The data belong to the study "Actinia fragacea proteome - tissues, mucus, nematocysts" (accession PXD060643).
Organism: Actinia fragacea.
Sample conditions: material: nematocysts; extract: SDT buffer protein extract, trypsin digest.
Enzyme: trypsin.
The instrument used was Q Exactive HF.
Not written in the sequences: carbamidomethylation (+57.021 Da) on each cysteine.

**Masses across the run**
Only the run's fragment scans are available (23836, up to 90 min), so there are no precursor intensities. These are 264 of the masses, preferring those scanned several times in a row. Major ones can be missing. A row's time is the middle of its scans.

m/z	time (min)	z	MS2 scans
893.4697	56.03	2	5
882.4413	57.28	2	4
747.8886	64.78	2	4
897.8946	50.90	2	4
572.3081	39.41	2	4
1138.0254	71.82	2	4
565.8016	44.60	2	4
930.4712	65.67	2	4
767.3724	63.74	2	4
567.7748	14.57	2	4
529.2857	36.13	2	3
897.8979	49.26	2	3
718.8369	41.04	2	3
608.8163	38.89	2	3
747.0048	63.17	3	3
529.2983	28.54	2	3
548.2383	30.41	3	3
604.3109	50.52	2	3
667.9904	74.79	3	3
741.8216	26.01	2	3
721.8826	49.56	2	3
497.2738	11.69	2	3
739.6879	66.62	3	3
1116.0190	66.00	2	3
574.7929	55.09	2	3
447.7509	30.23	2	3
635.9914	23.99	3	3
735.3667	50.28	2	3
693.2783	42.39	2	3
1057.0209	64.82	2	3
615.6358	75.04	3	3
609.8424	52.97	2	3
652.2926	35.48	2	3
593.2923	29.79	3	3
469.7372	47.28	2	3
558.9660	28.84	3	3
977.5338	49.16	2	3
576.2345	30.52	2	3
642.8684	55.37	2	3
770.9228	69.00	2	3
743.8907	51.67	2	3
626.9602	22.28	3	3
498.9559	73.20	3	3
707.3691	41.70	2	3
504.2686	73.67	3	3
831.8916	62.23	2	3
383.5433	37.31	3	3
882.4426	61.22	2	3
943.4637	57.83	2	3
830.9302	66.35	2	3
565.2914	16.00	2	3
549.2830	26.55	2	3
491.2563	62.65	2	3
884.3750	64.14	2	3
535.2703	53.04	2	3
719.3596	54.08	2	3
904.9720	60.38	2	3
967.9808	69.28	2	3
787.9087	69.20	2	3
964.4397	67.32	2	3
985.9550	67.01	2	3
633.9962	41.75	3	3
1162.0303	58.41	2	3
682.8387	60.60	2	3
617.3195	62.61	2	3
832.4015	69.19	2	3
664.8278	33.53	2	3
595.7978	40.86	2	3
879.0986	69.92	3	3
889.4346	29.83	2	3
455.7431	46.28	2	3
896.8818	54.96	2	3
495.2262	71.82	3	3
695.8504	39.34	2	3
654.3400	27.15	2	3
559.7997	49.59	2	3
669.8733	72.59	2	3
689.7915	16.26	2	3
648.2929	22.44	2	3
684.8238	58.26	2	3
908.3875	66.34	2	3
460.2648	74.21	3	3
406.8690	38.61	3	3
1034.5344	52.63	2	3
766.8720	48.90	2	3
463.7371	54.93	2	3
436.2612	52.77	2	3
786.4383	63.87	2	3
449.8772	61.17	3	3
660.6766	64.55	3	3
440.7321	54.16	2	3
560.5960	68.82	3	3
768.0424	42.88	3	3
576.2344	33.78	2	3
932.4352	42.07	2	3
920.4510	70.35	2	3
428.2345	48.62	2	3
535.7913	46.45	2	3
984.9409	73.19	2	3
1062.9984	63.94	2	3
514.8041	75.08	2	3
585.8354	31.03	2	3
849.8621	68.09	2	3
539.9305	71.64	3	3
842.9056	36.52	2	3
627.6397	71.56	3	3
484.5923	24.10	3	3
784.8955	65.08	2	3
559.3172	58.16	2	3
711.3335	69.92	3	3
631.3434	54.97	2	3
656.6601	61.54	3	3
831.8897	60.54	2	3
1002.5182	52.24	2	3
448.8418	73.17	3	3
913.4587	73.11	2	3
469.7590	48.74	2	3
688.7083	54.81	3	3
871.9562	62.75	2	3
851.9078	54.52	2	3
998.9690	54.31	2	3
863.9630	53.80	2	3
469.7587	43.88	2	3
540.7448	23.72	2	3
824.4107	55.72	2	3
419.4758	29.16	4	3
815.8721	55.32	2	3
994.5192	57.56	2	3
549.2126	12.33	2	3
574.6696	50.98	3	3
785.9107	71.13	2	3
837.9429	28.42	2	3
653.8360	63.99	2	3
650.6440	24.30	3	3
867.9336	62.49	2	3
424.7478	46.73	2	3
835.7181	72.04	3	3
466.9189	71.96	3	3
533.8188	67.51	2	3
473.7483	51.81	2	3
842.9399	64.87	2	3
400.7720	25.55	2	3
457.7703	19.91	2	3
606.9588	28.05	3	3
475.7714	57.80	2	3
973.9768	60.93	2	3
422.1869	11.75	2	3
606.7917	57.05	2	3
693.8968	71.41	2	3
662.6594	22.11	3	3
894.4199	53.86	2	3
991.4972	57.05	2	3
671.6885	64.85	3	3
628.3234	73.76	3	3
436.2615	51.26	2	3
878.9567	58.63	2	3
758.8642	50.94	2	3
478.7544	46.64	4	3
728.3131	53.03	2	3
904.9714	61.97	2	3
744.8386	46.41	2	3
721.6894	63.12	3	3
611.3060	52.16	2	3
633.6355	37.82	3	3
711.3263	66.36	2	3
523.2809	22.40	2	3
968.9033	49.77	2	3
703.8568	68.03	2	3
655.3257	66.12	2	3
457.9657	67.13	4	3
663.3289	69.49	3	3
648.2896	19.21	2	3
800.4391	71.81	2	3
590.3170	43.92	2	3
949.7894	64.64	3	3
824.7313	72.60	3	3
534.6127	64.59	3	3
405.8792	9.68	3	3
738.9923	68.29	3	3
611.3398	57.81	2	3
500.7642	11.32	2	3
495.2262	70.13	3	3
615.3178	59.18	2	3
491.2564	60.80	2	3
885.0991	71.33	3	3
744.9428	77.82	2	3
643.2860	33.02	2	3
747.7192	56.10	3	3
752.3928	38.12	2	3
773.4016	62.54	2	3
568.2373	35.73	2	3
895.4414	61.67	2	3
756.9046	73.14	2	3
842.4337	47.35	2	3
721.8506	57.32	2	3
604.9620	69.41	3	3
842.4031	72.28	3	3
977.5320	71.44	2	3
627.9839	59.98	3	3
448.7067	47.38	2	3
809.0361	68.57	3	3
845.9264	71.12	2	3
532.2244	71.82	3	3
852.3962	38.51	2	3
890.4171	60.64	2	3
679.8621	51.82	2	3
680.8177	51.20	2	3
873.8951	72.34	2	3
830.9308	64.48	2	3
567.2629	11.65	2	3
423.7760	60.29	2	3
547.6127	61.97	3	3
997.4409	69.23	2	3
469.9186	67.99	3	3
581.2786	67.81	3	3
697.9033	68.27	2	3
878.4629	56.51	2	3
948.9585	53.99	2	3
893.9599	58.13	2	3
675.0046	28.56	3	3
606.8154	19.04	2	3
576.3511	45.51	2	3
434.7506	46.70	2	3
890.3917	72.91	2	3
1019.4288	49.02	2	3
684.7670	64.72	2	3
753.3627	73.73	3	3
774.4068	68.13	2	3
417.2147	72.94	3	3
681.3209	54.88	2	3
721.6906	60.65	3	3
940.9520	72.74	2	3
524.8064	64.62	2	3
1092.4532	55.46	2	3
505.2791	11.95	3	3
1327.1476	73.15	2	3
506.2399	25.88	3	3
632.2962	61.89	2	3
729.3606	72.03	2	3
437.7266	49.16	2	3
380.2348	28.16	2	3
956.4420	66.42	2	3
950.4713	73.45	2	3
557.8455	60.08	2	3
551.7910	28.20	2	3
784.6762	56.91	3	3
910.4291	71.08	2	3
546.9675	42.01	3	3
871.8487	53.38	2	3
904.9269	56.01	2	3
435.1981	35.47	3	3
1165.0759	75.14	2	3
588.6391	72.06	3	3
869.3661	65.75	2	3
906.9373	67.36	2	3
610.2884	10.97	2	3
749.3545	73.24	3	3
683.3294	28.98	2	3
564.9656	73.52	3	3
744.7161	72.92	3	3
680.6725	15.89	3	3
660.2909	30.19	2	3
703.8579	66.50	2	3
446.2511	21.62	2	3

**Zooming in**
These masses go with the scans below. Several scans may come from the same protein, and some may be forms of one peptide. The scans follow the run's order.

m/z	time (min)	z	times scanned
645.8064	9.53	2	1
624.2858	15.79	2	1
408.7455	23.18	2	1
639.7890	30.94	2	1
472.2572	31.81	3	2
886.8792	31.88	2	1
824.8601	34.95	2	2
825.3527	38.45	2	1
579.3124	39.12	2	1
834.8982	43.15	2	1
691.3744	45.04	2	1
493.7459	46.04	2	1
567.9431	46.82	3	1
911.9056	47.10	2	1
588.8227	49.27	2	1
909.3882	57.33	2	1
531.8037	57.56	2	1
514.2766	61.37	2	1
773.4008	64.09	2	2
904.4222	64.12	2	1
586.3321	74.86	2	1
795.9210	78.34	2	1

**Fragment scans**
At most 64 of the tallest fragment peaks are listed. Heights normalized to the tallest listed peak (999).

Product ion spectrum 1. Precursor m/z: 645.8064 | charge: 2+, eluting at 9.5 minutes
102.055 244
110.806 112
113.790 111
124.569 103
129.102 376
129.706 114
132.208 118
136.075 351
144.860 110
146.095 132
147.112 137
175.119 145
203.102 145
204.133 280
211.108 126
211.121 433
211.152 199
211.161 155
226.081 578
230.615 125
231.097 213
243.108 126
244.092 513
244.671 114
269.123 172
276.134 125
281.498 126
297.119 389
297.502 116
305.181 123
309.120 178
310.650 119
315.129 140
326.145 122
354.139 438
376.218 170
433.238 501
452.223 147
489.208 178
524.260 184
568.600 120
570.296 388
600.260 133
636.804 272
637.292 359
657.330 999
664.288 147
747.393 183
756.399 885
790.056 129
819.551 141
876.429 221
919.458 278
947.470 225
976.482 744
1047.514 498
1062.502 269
Fragment matches:
| m/z | ion |
|---|---|
| 102.055 | a(1) |
| 129.102 | y(1)-H2O |
| 136.075 | imm(Y) |
| 147.112 | y(1) |
| 204.133 | y(2) |
| 226.081 | b(2)-H2O |
| 243.108 | internal NAG |
| 244.092 | b(2) |
| 297.119 | b(3)-H2O |
| 305.181 | y(3) |
| 315.129 | b(3) |
| 354.139 | b(4)-H2O |
| 376.218 | y(4) |
| 433.238 | y(5) |
| 524.260 | y(11) 2+ |
| 570.296 | y(6) |
| 636.804 | p-H2O 2+ |
| 637.292 | p-NH3 2+ |
| 657.330 | y(7) |
| 756.399 | y(8) |
| 919.458 | y(9) |
| 976.482 | y(10) |
| 1047.514 | y(11) |
Proposed peptide: ENAGYVSHGATGK
Est. probability: 99%
From: Argininosuccinate synthase (LOC116307086, A0A6P8J0R4, Actinia tenebrosa)

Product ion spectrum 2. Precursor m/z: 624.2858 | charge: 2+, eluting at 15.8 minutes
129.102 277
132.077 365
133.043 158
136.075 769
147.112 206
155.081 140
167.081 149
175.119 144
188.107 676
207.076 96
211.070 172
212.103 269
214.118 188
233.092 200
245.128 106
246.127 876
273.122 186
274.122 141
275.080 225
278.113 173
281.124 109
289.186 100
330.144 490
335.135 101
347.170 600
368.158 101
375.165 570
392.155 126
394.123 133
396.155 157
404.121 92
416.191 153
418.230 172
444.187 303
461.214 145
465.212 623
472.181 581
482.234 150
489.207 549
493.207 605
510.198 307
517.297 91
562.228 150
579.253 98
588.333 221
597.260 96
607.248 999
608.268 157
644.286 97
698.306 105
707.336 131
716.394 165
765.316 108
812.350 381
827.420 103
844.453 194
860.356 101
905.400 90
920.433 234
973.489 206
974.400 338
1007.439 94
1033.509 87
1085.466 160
Fragment matches:
| m/z | ion |
|---|---|
| 129.102 | y(1)-H2O |
| 133.043 | imm(C(cam)) |
| 147.112 | y(1) |
| 275.080 | b(2) |
| 289.186 | y(3) |
| 404.121 | b(3) |
| 418.230 | y(4) |
| 517.297 | y(5) |
| 588.333 | y(6) |
| 716.394 | y(7) |
| 827.420 | y(8)-NH3 |
| 844.453 | y(8) |
| 973.489 | y(9) |
Proposed peptide: NCEQQAVEAAK
Est. probability: 90%
From: Sarcolemmal membrane-associated protein-like (LOC116305898, A0A6P8J0T3, Actinia tenebrosa)

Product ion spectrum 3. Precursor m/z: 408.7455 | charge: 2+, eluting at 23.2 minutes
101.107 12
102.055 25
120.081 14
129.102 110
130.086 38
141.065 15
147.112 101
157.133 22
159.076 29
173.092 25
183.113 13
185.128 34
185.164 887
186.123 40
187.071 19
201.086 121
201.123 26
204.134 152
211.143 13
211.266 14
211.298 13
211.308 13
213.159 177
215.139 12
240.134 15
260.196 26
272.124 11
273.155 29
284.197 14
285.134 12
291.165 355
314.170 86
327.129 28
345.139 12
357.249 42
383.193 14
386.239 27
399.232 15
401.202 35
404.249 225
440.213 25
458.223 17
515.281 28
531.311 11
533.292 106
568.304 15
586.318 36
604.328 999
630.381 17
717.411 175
Fragment matches:
| m/z | ion |
|---|---|
| 101.107 | imm(K) |
| 102.055 | imm(E) |
| 129.102 | y(1)-H2O |
| 130.086 | y(1)-NH3 |
| 147.112 | y(1) |
| 157.133 | internal IA-CO |
| 173.092 | internal AE-CO |
| 183.113 | internal LS-H2O |
| 185.128 | internal IA |
| 185.164 | a(2) |
| 186.123 | y(2)-H2O |
| 201.086 | internal AE |
| 201.123 | internal LS |
| 204.134 | y(2) |
| 213.159 | b(2) |
| 273.155 | y(3)-H2O |
| 284.197 | b(3) |
| 291.165 | y(3) |
| 314.170 | internal IAE |
| 386.239 | y(4)-H2O |
| 401.202 | internal AELS |
| 404.249 | y(4) |
| 515.281 | y(5)-H2O |
| 533.292 | y(5) |
| 586.318 | y(6)-H2O |
| 604.328 | y(6) |
| 717.411 | y(7) |
Proposed peptide: VIAELSGK
Est. probability: 99%
From: Large ribosomal subunit protein P2 (LOC116290375, A0A6P8HDX6, Actinia tenebrosa)

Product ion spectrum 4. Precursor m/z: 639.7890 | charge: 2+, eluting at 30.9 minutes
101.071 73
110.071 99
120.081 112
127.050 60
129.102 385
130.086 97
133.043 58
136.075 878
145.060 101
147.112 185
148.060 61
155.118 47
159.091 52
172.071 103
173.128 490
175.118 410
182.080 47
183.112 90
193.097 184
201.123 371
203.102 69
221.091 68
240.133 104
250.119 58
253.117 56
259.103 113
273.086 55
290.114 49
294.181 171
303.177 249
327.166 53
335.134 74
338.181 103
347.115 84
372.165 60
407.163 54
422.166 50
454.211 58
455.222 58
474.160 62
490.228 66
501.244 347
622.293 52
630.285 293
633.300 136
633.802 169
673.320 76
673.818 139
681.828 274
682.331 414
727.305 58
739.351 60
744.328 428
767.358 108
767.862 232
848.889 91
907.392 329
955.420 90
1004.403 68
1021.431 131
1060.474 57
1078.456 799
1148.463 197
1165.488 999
Fragment matches:
| m/z | ion |
|---|---|
| 127.050 | internal SG-H2O |
| 136.075 | imm(Y) |
| 145.060 | internal SG |
| 172.071 | internal GN |
| 173.128 | a(2) |
| 175.118 | y(1) |
| 183.112 | b(2)-H2O |
| 201.123 | b(2) |
| 240.133 | b(3)-H2O |
| 259.103 | internal SGN |
| 335.134 | internal GNY |
| 338.181 | y(2) |
| 422.166 | internal SGNY |
| 501.244 | y(3) |
| 630.285 | y(4) |
| 727.305 | y(5)-NH3 |
| 744.328 | y(5) |
| 907.392 | y(6) |
| 1004.403 | y(7)-NH3 |
| 1021.431 | y(7) |
| 1078.456 | y(8) |
| 1148.463 | y(9)-NH3 |
| 1165.488 | y(9) |
Proposed peptide: ISGNYNEYYR
Est. probability: 99%
From: 26S proteasome non-ATPase regulatory subunit 13 (LOC116293555, A0A6P8HMC1, Actinia tenebrosa)

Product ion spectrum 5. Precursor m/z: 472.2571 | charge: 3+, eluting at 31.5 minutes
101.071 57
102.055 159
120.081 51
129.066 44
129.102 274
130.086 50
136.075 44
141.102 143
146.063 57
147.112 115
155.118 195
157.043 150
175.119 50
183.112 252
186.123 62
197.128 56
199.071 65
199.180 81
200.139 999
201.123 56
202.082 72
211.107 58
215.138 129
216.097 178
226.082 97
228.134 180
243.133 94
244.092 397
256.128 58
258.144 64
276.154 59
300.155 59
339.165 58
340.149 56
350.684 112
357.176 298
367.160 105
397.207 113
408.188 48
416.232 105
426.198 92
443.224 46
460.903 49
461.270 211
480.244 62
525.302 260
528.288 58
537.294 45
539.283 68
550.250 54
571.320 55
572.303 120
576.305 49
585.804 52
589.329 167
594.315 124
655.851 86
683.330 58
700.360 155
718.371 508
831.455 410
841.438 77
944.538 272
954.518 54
Fragment matches:
| m/z | ion |
|---|---|
| 101.071 | imm(Q) |
| 102.055 | imm(E) |
| 129.102 | y(1)-H2O |
| 130.086 | y(1)-NH3 |
| 147.112 | y(1) |
| 186.123 | internal GK |
| 200.139 | a(2) |
| 211.107 | b(2)-NH3 |
| 215.138 | internal EL-CO |
| 216.097 | internal NE-CO |
| 226.082 | internal NE-H2O |
| 228.134 | b(2) |
| 243.133 | internal EL |
| 244.092 | internal NE |
| 258.144 | y(2)-H2O |
| 276.154 | y(2) |
| 339.165 | internal INE-H2O |
| 350.684 | y(6)-H2O 2+ |
| 357.176 | internal INE |
| 416.232 | y(7) 2+ |
| 443.224 | internal EQGK |
| 461.270 | y(4) |
| 528.288 | y(9)-H2O 2+ |
| 537.294 | y(9) 2+ |
| 571.320 | y(5)-H2O |
| 572.303 | y(5)-NH3 |
| 585.804 | y(10)-NH3 2+ |
| 589.329 | y(5) |
| 594.315 | y(10) 2+ |
| 700.360 | y(6)-H2O |
| 718.371 | y(6) |
| 831.455 | y(7) |
| 944.538 | y(8) |
Proposed peptide: NINELIEQGKEK
Est. probability: 99%
From: Large ribosomal subunit protein P2 (LOC116290375, A0A6P8HDX6, Actinia tenebrosa)

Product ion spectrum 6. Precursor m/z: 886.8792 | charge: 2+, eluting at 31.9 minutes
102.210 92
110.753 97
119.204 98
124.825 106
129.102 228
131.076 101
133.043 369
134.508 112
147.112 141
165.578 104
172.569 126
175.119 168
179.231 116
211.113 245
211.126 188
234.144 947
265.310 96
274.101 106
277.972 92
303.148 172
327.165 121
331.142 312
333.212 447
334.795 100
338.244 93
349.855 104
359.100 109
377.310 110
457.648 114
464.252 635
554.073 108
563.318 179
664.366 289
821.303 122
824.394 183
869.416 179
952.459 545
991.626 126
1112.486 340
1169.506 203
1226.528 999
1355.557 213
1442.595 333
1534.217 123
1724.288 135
Fragment matches:
| m/z | ion |
|---|---|
| 129.102 | y(1)-H2O |
| 133.043 | imm(C(cam)) |
| 147.112 | y(1) |
| 234.144 | y(2) |
| 274.101 | internal SEG |
| 303.148 | a(3) |
| 331.142 | b(3) |
| 333.212 | y(3) |
| 464.252 | y(4) |
| 563.318 | y(5) |
| 664.366 | y(6) |
| 824.394 | y(7) |
| 952.459 | y(9) |
| 1112.486 | y(10) |
| 1169.506 | y(11) |
| 1226.528 | y(12) |
| 1355.557 | y(13) |
| 1442.595 | y(14) |
Proposed peptide: LGCSEGGCGACTVMVSK
Est. probability: 99%
From: xanthine dehydrogenase (LOC116308284, A0A6P8J3E6, Actinia tenebrosa)

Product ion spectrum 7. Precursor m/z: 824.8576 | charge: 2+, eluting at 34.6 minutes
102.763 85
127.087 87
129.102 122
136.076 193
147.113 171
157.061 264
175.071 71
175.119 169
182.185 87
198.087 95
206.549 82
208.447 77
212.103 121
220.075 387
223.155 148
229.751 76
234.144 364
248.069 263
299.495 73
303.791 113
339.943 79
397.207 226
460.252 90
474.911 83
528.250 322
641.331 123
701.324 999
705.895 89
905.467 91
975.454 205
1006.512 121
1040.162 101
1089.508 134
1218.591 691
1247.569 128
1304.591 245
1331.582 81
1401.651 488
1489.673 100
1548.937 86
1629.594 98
Fragment matches:
| m/z | ion |
|---|---|
| 129.102 | y(1)-H2O |
| 136.076 | imm(Y) |
| 147.113 | y(1) |
| 212.103 | internal PGG |
| 220.075 | a(2) |
| 234.144 | y(2) |
| 248.069 | b(2) |
| 397.207 | y(3) |
| 528.250 | y(4) |
| 641.331 | y(5) |
| 701.324 | y(13) 2+ |
| 975.454 | y(8) |
| 1089.508 | y(9) |
| 1247.569 | y(11) |
| 1304.591 | y(12) |
| 1401.651 | y(13) |
Proposed peptide: CSPGGTNGNYIMYSK
Est. probability: 99%
From: ADAM10 endopeptidase (LOC116291980, A0A6P8HQW9, Actinia tenebrosa)

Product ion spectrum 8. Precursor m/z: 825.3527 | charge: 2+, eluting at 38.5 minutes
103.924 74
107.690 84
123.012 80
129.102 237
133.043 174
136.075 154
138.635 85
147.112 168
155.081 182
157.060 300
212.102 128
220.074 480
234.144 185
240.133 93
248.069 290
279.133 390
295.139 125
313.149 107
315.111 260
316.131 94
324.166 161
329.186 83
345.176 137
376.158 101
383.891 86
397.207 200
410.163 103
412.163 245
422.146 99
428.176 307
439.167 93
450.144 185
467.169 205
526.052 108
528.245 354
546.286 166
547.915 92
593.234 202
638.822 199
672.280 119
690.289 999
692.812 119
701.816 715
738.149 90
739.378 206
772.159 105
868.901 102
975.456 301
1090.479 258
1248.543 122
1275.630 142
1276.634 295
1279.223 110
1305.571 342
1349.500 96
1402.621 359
Compared with scan 7, the neutral mass is about 0.99 Da heavier. Recurring here: that scan's b(2), y(1), y(2), y(3), y(4) and y(8). Moved by the same mass, divided by the ion's charge: that scan's y(9) to 1090.479, y(11) to 1248.543, y(12) to 1305.571, y(13) to 1402.621, y(13) 2+ to 701.816.
Fragment matches:
| m/z | ion |
|---|---|
| 129.102 | y(1)-H2O |
| 133.043 | a(1) |
| 136.075 | imm(Y) |
| 147.112 | y(1) |
| 212.102 | internal PGG |
| 220.074 | a(2) |
| 234.144 | y(2) |
| 248.069 | b(2) |
| 313.149 | internal PGGT |
| 397.207 | y(3) |
| 428.176 | internal PGGTN[Deamidated] |
| 528.245 | y(4) |
| 692.812 | y(13)-H2O 2+ |
| 701.816 | y(13) 2+ |
| 975.456 | y(8) |
| 1090.479 | y(9) |
| 1248.543 | y(11) |
| 1305.571 | y(12) |
| 1402.621 | y(13) |
Proposed peptide: CSPGGTN[Deamidated]GNYIMYSK
Est. probability: 98%
From: ADAM10 endopeptidase (LOC116291980, A0A6P8HQW9, Actinia tenebrosa)

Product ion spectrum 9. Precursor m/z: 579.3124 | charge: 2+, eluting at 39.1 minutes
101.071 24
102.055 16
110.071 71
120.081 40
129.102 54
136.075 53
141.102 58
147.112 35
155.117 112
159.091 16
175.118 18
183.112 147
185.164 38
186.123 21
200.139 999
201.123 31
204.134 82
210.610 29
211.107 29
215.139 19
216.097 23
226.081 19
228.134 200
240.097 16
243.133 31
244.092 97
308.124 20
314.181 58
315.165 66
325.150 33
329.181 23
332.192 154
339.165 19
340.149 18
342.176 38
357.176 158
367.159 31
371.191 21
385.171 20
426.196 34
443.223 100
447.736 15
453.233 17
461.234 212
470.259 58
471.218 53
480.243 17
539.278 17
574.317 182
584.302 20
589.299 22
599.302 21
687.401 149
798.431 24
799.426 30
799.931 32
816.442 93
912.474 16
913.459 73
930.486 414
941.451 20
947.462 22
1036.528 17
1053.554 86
Against scan 5, this peptide measures about 257.14 Da lighter. The peaks in common include that scan's b(2) and y(1). Moved by the same mass: scan 5's y(4) to 204.134 (y(2) here), y(5) to 332.192 (y(3) here), y(6) to 461.234 (y(4) here), y(7) to 574.317 (y(5) here), y(8) to 687.401 (y(6) here).
Fragment matches:
| m/z | ion |
|---|---|
| 101.071 | imm(Q) |
| 102.055 | imm(E) |
| 129.102 | y(1)-H2O |
| 147.112 | y(1) |
| 186.123 | y(2)-H2O |
| 200.139 | a(2) |
| 204.134 | y(2) |
| 211.107 | b(2)-NH3 |
| 215.139 | internal EL-CO |
| 216.097 | internal NE-CO |
| 226.081 | internal NE-H2O |
| 228.134 | b(2) |
| 243.133 | internal EL |
| 244.092 | internal NE |
| 314.181 | a(3) |
| 315.165 | y(3)-NH3 |
| 325.150 | b(3)-NH3 |
| 332.192 | y(3) |
| 339.165 | internal INE-H2O |
| 342.176 | b(3) |
| 357.176 | internal INE |
| 371.191 | internal IEQ |
| 443.223 | y(4)-H2O |
| 461.234 | y(4) |
| 470.259 | internal INEL |
| 471.218 | b(4) |
| 574.317 | y(5) |
| 584.302 | b(5) |
| 687.401 | y(6) |
| 798.431 | y(7)-H2O |
| 816.442 | y(7) |
| 912.474 | y(8)-H2O |
| 913.459 | y(8)-NH3 |
| 930.486 | y(8) |
Proposed peptide: NINELIEQGK
Est. probability: 99%
From: Large ribosomal subunit protein P2 (LOC116290375, A0A6P8HDX6, Actinia tenebrosa)

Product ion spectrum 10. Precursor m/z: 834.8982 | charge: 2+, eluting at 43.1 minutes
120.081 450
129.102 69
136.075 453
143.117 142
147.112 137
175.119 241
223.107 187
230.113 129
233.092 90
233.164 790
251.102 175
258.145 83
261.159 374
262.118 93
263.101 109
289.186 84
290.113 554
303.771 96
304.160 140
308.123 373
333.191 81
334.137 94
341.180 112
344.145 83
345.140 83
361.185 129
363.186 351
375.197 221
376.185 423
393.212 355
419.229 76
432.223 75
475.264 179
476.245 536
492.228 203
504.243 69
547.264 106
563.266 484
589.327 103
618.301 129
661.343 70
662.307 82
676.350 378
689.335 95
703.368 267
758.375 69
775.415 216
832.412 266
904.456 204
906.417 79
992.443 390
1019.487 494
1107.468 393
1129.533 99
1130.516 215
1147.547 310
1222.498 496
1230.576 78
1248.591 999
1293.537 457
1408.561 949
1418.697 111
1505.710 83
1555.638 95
Fragment matches:
| m/z | ion |
|---|---|
| 129.102 | y(1)-H2O |
| 136.075 | imm(Y) |
| 147.112 | y(1) |
| 223.107 | a(2) |
| 230.113 | internal TQ |
| 233.092 | b(2)-H2O |
| 251.102 | b(2) |
| 258.145 | y(2)-H2O |
| 290.113 | b(3)-H2O |
| 308.123 | b(3) |
| 344.145 | internal DEV |
| 345.140 | internal TQD |
| 363.186 | y(3) |
| 492.228 | y(4) |
| 504.243 | b(5)-H2O |
| 563.266 | y(5) |
| 676.350 | y(6) |
| 775.415 | y(7) |
| 904.456 | y(8) |
| 1019.487 | y(9) |
| 1129.533 | y(10)-H2O |
| 1130.516 | y(10)-NH3 |
| 1147.547 | y(10) |
| 1230.576 | y(11)-H2O |
| 1248.591 | y(11) |
| 1418.697 | y(13) |
Proposed peptide: YSGLTQDEVIAESEK
Est. probability: 75%

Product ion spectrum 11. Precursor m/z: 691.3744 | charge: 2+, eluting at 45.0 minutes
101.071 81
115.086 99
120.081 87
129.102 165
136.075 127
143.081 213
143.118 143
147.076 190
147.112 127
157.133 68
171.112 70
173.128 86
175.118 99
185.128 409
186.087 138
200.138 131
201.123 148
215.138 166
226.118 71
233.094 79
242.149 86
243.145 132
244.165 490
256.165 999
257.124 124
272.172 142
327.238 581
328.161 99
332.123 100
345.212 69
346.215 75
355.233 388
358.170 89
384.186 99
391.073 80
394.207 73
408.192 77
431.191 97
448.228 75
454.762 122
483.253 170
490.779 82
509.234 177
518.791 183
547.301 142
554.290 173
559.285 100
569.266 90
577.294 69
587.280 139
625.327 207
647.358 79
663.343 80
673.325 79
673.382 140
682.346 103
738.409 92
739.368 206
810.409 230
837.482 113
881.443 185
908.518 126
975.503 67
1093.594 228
Fragment matches:
| m/z | ion |
|---|---|
| 147.076 | y(2) |
| 157.133 | a(2) |
| 185.128 | b(2) |
| 186.087 | internal GGA |
| 242.149 | internal AAV |
| 256.165 | b(3) |
| 257.124 | internal AAGG |
| 327.238 | a(4) |
| 355.233 | b(4) |
| 384.186 | internal PTGGA |
| 483.253 | internal PTGGAV |
| 738.409 | b(9) |
| 837.482 | b(10) |
| 908.518 | b(11) |
| 1093.594 | b(14) |
Proposed peptide: LAAVPTGGAVAAGGAAAG
Est. probability: 90%
From: Large ribosomal subunit protein P2 (LOC116290375, A0A6P8HDX6, Actinia tenebrosa)

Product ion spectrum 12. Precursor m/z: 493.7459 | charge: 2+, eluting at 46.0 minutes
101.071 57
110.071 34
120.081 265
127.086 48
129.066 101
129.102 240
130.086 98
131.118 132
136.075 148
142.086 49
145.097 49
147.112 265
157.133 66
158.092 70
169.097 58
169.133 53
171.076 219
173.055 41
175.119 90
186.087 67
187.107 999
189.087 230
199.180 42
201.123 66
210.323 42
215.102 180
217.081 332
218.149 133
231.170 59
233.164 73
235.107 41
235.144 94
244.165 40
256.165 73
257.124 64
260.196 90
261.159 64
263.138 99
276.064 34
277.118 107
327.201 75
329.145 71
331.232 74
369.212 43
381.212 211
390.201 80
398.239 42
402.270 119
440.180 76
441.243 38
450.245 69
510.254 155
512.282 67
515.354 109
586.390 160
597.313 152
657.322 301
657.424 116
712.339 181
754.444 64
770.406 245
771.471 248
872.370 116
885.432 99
Fragment matches:
| m/z | ion |
|---|---|
| 120.081 | imm(F) |
| 129.102 | y(1)-H2O |
| 130.086 | y(1)-NH3 |
| 136.075 | imm(Y) |
| 147.112 | y(1) |
| 189.087 | a(2) |
| 201.123 | y(2)-NH3 |
| 217.081 | b(2) |
| 218.149 | y(2) |
| 381.212 | y(3) |
| 390.201 | internal LFE |
| 440.180 | internal FEY |
| 510.254 | y(4) |
| 657.322 | y(5) |
| 770.406 | y(6) |
| 885.432 | y(7) |
Proposed peptide: TDLFEYAK
Est. probability: 99%
From: Argininosuccinate synthase (LOC116307086, A0A6P8J0R4, Actinia tenebrosa)
Another precursor seems to contribute: DVNAAIAAIK/2 at m/z 493.29, with b(2) 215.102, y(2) 260.196, b(3) 329.145, y(3) 331.232, y(4) 402.270, y(5) 515.354, y(6) 586.390, y(7) 657.424, y(8) 771.471

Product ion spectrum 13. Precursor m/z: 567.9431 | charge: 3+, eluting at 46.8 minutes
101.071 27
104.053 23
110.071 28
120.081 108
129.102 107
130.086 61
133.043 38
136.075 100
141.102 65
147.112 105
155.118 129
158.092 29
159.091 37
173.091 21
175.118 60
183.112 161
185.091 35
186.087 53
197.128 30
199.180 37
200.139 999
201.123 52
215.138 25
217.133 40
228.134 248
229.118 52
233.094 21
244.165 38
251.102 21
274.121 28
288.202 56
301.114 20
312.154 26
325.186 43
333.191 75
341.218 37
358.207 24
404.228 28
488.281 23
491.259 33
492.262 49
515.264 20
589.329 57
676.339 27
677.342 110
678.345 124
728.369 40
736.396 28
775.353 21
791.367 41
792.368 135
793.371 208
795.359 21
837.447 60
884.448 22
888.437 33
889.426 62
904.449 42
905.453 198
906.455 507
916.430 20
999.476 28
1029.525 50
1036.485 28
Fragment matches:
| m/z | ion |
|---|---|
| 104.053 | imm(M) |
| 110.071 | imm(H) |
| 158.092 | y(1)-NH3 |
| 175.118 | y(1) |
| 233.094 | a(2) |
| 728.369 | y(6) |
| 884.448 | y(8) |
| 999.476 | y(9) |
Proposed peptide: EMLDTIDGVTTVHDR
Est. probability: 90%
From: 26S proteasome non-ATPase regulatory subunit 13 (LOC116293555, A0A6P8HMC1, Actinia tenebrosa)

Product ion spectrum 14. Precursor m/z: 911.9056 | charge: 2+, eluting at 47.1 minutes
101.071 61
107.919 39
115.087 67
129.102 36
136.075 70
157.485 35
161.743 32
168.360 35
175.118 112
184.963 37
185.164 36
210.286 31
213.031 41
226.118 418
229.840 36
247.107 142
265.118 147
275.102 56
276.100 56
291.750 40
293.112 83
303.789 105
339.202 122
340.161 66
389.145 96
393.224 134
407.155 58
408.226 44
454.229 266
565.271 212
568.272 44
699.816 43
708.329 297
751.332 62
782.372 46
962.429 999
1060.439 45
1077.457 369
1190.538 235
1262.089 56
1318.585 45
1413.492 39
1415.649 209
Fragment matches:
| m/z | ion |
|---|---|
| 101.071 | imm(Q) |
| 136.075 | imm(Y) |
| 175.118 | y(1) |
| 226.118 | internal PQ |
| 265.118 | a(2) |
| 275.102 | b(2)-H2O |
| 293.112 | b(2) |
| 339.202 | internal PQL |
| 340.161 | internal NPQ |
| 389.145 | b(3)-H2O |
| 393.224 | y(3) |
| 407.155 | b(3) |
| 454.229 | internal PQLD |
| 565.271 | y(5) |
| 699.816 | y(13)-NH3 2+ |
| 708.329 | y(13) 2+ |
| 751.332 | y(7) |
| 962.429 | y(9) |
| 1077.457 | y(10) |
| 1190.538 | y(11) |
| 1415.649 | y(13) |
Proposed peptide: EYNPQLDPNADGDAFR as its M+1 isotope
Est. probability: 99%
From: U1 small nuclear ribonucleoprotein 70 kDa (LOC116294189, A0A6P8HML6, Actinia tenebrosa)

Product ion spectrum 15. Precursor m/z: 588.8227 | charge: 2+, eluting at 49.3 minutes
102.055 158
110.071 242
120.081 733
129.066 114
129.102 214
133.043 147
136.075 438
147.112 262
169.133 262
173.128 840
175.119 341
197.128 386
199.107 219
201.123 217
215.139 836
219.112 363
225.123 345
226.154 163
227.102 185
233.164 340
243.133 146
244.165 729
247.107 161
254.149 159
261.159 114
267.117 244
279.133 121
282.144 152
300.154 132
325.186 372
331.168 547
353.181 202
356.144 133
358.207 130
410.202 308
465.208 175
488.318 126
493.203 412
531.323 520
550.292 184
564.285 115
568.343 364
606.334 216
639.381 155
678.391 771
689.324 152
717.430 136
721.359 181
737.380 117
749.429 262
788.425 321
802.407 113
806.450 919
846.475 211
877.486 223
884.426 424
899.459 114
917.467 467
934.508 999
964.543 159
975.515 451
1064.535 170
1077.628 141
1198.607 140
Fragment matches:
| m/z | ion |
|---|---|
| 102.055 | a(1) |
| 120.081 | imm(F) |
| 175.119 | y(1) |
| 215.139 | a(2) |
| 225.123 | b(2)-H2O |
| 243.133 | b(2) |
| 282.144 | b(3)-H2O |
| 300.154 | b(3) |
| 353.181 | b(4)-H2O |
| 410.202 | b(5)-H2O |
| 531.323 | y(5) |
| 678.391 | y(6) |
| 749.429 | y(7) |
| 806.450 | y(8) |
| 877.486 | y(9) |
| 934.508 | y(10) |
Proposed peptide: ELGAGAFGTVVR
Est. probability: 99%
From: receptor protein-tyrosine kinase (LOC116295631, A0A6P8HVH2, Actinia tenebrosa)

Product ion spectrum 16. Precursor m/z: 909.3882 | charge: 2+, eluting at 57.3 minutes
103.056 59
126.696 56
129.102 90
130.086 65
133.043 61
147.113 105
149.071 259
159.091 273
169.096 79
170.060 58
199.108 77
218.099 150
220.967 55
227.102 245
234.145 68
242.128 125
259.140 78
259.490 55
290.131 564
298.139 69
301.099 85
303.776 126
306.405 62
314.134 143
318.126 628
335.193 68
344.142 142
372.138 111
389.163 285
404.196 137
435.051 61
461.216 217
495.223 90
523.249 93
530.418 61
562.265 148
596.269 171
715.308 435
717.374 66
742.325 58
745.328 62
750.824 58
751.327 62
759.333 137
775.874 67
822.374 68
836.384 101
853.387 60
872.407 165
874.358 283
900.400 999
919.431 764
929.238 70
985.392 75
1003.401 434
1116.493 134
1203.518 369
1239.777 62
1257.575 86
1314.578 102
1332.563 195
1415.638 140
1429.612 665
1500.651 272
Fragment matches:
| m/z | ion |
|---|---|
| 129.102 | y(1)-H2O |
| 130.086 | y(1)-NH3 |
| 133.043 | imm(C(cam)) |
| 147.113 | y(1) |
| 159.091 | imm(W) |
| 169.096 | internal AP |
| 199.108 | internal PE-CO |
| 227.102 | internal PE |
| 234.145 | y(2) |
| 290.131 | a(2) |
| 298.139 | internal APE |
| 314.134 | internal PES |
| 318.126 | b(2) |
| 335.193 | y(3) |
| 389.163 | b(3) |
| 495.223 | y(4) |
| 596.269 | y(5) |
| 715.308 | y(12) 2+ |
| 750.824 | y(13) 2+ |
| 751.327 | y(13) 2+ isotope |
| 759.333 | y(6) |
| 874.358 | y(7) |
| 985.392 | y(8)-H2O |
| 1003.401 | y(8) |
| 1116.493 | y(9) |
| 1203.518 | y(10) |
| 1332.563 | y(11) |
| 1429.612 | y(12) |
| 1500.651 | y(13) |
Proposed peptide: WMAPESIEDYTCTSK
Est. probability: 99%
From: receptor protein-tyrosine kinase (LOC116295631, A0A6P8HVH2, Actinia tenebrosa)

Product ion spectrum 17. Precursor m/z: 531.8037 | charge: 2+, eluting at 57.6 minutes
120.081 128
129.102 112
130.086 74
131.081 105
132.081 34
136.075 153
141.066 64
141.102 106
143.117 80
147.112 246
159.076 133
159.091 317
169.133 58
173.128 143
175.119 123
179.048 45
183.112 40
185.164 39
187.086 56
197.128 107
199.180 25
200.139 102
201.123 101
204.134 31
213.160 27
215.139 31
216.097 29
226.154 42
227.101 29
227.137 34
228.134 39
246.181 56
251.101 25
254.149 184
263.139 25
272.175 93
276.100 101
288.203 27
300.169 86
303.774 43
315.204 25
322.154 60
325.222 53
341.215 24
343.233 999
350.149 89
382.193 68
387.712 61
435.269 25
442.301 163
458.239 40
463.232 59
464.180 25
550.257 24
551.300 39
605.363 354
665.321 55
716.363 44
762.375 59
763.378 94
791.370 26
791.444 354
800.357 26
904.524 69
Fragment matches:
| m/z | ion |
|---|---|
| 129.102 | y(1)-H2O |
| 130.086 | y(1)-NH3 |
| 131.081 | a(2) |
| 136.075 | imm(Y) |
| 141.066 | b(2)-H2O |
| 147.112 | y(1) |
| 159.076 | b(2) |
| 159.091 | imm(W) |
| 169.133 | internal VP-CO |
| 173.128 | internal SL-CO |
| 183.112 | internal SL-H2O |
| 197.128 | internal VP |
| 201.123 | internal SL |
| 246.181 | y(2) |
| 254.149 | b(3)-H2O |
| 263.139 | internal YV |
| 272.175 | internal LW-CO |
| 300.169 | internal LW |
| 322.154 | internal WY-CO |
| 325.222 | y(3)-H2O |
| 343.233 | y(3) |
| 350.149 | internal WY |
| 387.712 | y(6)-NH3 2+ |
| 442.301 | y(4) |
| 458.239 | b(4) |
| 463.232 | internal LWY |
| 605.363 | y(5) |
| 791.444 | y(6) |
| 904.524 | y(7) |
Proposed peptide: ASLWYVPVK
Est. probability: 99%
From: Cytosolic acyl coenzyme A thioester hydrolase-like (LOC116298702, A0A6P8I3G4, Actinia tenebrosa)

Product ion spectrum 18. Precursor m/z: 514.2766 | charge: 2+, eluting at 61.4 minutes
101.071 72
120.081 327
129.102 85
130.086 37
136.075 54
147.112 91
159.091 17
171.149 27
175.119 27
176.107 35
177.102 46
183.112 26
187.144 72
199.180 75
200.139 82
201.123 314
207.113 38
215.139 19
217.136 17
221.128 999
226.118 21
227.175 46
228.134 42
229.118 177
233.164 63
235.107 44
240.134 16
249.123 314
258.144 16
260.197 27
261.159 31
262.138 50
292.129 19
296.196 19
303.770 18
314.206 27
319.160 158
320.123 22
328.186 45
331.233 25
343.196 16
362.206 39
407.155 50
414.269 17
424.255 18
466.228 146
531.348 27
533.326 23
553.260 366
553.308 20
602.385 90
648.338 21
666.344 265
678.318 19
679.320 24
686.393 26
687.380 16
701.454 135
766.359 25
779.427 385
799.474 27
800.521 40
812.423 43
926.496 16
Fragment matches:
| m/z | ion |
|---|---|
| 120.081 | imm(F) |
| 129.102 | y(1)-H2O |
| 130.086 | y(1)-NH3 |
| 147.112 | y(1) |
| 183.112 | internal IS-H2O |
| 199.180 | internal LI-CO |
| 201.123 | internal IS |
| 207.113 | internal SF-CO |
| 221.128 | a(2) |
| 227.175 | internal LI |
| 233.164 | internal FL-CO |
| 235.107 | internal SF |
| 249.123 | b(2) |
| 261.159 | internal FL |
| 262.138 | y(2) |
| 292.129 | internal SFG |
| 296.196 | internal LIS-H2O |
| 314.206 | internal LIS |
| 319.160 | y(3) |
| 320.123 | internal FGD |
| 362.206 | b(3) |
| 407.155 | internal SFGD |
| 466.228 | y(4) |
| 553.260 | y(5) |
| 648.338 | y(6)-H2O |
| 666.344 | y(6) |
| 779.427 | y(7) |
| 926.496 | y(8) |
Proposed peptide: TFLISFGDK
Est. probability: 99%
From: ATP synthase subunit gamma (LOC116297776, A0A6P8IB12, Actinia tenebrosa)

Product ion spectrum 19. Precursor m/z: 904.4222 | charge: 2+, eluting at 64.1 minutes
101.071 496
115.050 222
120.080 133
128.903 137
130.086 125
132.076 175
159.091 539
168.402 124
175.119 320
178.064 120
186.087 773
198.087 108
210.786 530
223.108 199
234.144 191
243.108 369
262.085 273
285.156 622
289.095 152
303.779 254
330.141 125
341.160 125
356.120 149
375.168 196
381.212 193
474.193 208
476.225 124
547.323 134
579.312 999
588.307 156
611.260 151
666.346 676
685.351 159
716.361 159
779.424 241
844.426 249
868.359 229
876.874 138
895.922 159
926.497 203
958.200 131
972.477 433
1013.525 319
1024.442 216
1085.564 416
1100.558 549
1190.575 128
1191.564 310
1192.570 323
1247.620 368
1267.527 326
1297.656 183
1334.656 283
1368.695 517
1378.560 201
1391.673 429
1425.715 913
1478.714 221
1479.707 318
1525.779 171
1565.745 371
Fragment matches:
| m/z | ion |
|---|---|
| 101.071 | imm(Q) |
| 115.050 | b(2) |
| 120.080 | imm(F) |
| 130.086 | y(1)-NH3 |
| 234.144 | y(2) |
| 243.108 | b(3) |
| 330.141 | b(4) |
| 381.212 | y(3) |
| 474.193 | b(6) |
| 579.312 | y(5) |
| 666.346 | y(6) |
| 779.424 | y(7) |
| 895.922 | p-NH3 2+ |
| 926.497 | y(8) |
| 1013.525 | y(9) |
| 1100.558 | y(10) |
| 1247.620 | y(11) |
| 1334.656 | y(12) |
| 1391.673 | y(13) |
| 1478.714 | y(14) |
| 1479.707 | y(14) isotope |
| 1565.745 | y(15) |
Proposed peptide: GGQSSGSFSSFLSPTFSK
Est. probability: 90%
From: Dynactin subunit 1-like (LOC116302248, A0A6P8IKZ8, Actinia tenebrosa)

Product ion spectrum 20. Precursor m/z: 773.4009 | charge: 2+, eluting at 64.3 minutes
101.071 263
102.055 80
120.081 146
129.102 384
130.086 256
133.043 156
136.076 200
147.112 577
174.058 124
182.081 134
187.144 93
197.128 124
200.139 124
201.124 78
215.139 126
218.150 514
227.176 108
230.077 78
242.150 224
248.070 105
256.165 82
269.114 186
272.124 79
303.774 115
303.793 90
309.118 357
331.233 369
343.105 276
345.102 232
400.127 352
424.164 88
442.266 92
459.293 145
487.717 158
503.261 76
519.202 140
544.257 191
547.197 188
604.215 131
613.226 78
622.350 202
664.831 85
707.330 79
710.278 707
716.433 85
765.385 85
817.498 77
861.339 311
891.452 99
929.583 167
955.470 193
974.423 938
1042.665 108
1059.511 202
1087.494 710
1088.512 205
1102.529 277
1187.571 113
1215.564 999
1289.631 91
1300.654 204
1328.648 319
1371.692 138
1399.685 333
Fragment matches: no ion series assigned
Proposed peptide: no peptide assigned

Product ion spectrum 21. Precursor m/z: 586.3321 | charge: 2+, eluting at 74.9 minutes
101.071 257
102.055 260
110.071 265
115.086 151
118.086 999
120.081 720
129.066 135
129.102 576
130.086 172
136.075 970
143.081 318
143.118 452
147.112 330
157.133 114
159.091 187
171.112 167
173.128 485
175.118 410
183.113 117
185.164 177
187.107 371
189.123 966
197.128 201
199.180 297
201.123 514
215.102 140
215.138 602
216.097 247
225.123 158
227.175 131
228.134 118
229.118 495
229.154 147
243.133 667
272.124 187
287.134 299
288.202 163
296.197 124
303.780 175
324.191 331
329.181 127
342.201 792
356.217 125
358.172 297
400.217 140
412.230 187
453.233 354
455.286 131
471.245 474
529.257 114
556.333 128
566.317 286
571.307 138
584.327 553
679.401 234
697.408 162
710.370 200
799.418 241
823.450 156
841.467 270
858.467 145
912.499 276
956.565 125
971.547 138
Fragment matches:
| m/z | ion |
|---|---|
| 102.055 | a(1) |
| 118.086 | y(1) |
| 171.112 | y(2)-H2O |
| 189.123 | y(2) |
| 215.138 | a(2) |
| 216.097 | internal SGA |
| 225.123 | b(2)-H2O |
| 243.133 | b(2) |
| 287.134 | internal SGAA |
| 324.191 | b(3)-H2O |
| 329.181 | internal ISGA |
| 342.201 | b(3) |
| 356.217 | internal EII |
| 453.233 | b(4)-H2O |
| 455.286 | internal LVEI |
| 471.245 | b(4) |
| 556.333 | a(5) |
| 566.317 | b(5)-H2O |
| 584.327 | b(5) |
| 679.401 | b(6)-H2O |
| 697.408 | b(6) |
| 823.450 | b(8)-H2O |
| 841.467 | b(8) |
| 912.499 | b(9) |
Proposed peptide: ELVEIISGAAAV
Est. probability: 99%
From: ATP synthase subunit gamma (LOC116297776, A0A6P8IB12, Actinia tenebrosa)

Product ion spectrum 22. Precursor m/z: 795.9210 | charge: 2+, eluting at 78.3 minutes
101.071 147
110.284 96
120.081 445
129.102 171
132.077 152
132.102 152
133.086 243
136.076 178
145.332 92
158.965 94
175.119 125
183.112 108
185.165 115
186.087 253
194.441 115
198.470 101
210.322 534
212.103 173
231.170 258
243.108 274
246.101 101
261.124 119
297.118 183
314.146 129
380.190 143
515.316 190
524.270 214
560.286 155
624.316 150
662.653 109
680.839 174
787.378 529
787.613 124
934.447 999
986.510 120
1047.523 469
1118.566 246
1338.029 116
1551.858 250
Fragment matches:
| m/z | ion |
|---|---|
| 101.071 | imm(Q) |
| 120.081 | imm(F) |
| 132.102 | y(1) |
| 136.076 | imm(Y) |
| 186.087 | internal AN |
| 212.103 | internal PN |
| 231.170 | y(2) |
| 243.108 | internal NQ |
| 261.124 | b(2) |
| 314.146 | internal ANQ |
| 380.190 | internal PNPA |
| 560.286 | internal PAMLF |
| 624.316 | internal PNPAML |
| 787.378 | b(7) |
| 934.447 | b(8) |
| 1047.523 | b(9) |
| 1118.566 | b(10) |
Proposed peptide: YPNPAMLFIANQVI
Est. probability: 99%
From: Uncharacterized protein LOC116302009 (LOC116302009, A0A6P8IKT2, Actinia tenebrosa)

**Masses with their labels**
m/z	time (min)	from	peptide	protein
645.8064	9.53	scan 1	ENAGYVSHGATGK	Argininosuccinate synthase (A0A6P8J0R4)
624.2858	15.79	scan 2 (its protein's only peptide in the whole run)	NCEQQAVEAAK	Sarcolemmal membrane-associated protein-like (A0A6P8J0T3) (rests on one peptide)
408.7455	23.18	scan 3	VIAELSGK	Large ribosomal subunit protein P2 (A0A6P8HDX6)
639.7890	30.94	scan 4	ISGNYNEYYR	26S proteasome non-ATPase regulatory subunit 13 (A0A6P8HMC1)
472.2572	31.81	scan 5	NINELIEQGKEK	Large ribosomal subunit protein P2 (A0A6P8HDX6)
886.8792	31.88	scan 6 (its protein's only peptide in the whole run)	LGCSEGGCGACTVMVSK	xanthine dehydrogenase (A0A6P8J3E6) (rests on one peptide)
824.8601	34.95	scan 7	CSPGGTNGNYIMYSK	ADAM10 endopeptidase (A0A6P8HQW9)
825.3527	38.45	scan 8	CSPGGTN[Deamidated]GNYIMYSK	ADAM10 endopeptidase (A0A6P8HQW9)
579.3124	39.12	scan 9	NINELIEQGK	Large ribosomal subunit protein P2 (A0A6P8HDX6)
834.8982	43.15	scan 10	YSGLTQDEVIAESEK (uncertain)	-
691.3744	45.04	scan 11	LAAVPTGGAVAAGGAAAG	Large ribosomal subunit protein P2 (A0A6P8HDX6)
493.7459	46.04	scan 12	TDLFEYAK	Argininosuccinate synthase (A0A6P8J0R4)
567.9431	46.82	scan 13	EMLDTIDGVTTVHDR	26S proteasome non-ATPase regulatory subunit 13 (A0A6P8HMC1)
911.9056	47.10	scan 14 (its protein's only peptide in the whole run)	EYNPQLDPNADGDAFR as its M+1 isotope	U1 small nuclear ribonucleoprotein 70 kDa (A0A6P8HML6) (rests on one peptide)
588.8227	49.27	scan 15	ELGAGAFGTVVR	receptor protein-tyrosine kinase (A0A6P8HVH2)
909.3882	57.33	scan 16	WMAPESIEDYTCTSK	receptor protein-tyrosine kinase (A0A6P8HVH2)
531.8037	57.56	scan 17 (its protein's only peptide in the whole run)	ASLWYVPVK	Cytosolic acyl coenzyme A thioester hydrolase-like (A0A6P8I3G4) (rests on one peptide)
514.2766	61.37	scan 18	TFLISFGDK	ATP synthase subunit gamma (A0A6P8IB12)
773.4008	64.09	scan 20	unlabelled	-
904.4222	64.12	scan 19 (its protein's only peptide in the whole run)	GGQSSGSFSSFLSPTFSK	Dynactin subunit 1-like (A0A6P8IKZ8) (rests on one peptide)
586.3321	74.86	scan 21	ELVEIISGAAAV	ATP synthase subunit gamma (A0A6P8IB12)
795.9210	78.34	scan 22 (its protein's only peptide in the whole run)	YPNPAMLFIANQVI	Uncharacterized protein LOC116302009 (A0A6P8IKT2) (rests on one peptide)

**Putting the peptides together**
- Scans 1 and 12: 2 peptides of Argininosuccinate synthase (LOC116307086, A0A6P8J0R4, Actinia tenebrosa). These scans cover residues 120-132 and 169-176 of its 423 residues.
- Scans 3, 5, 9 and 11: 4 peptides of Large ribosomal subunit protein P2 (LOC116290375, A0A6P8HDX6, Actinia tenebrosa). These scans cover residues 42-79 of its 112 residues.
- Scans 4 and 13: 2 peptides of 26S proteasome non-ATPase regulatory subunit 13 (LOC116293555, A0A6P8HMC1, Actinia tenebrosa). These scans cover residues 140-154 and 165-174 of its 275 residues.
- Scans 15 and 16: 2 peptides of receptor protein-tyrosine kinase (LOC116295631, A0A6P8HVH2, Actinia tenebrosa). These scans cover residues 617-628 and 801-815 of its 983 residues.
- Scans 18 and 21: 2 peptides of ATP synthase subunit gamma (LOC116297776, A0A6P8IB12, Actinia tenebrosa). These scans cover residues 125-133 and 285-296 of its 296 residues.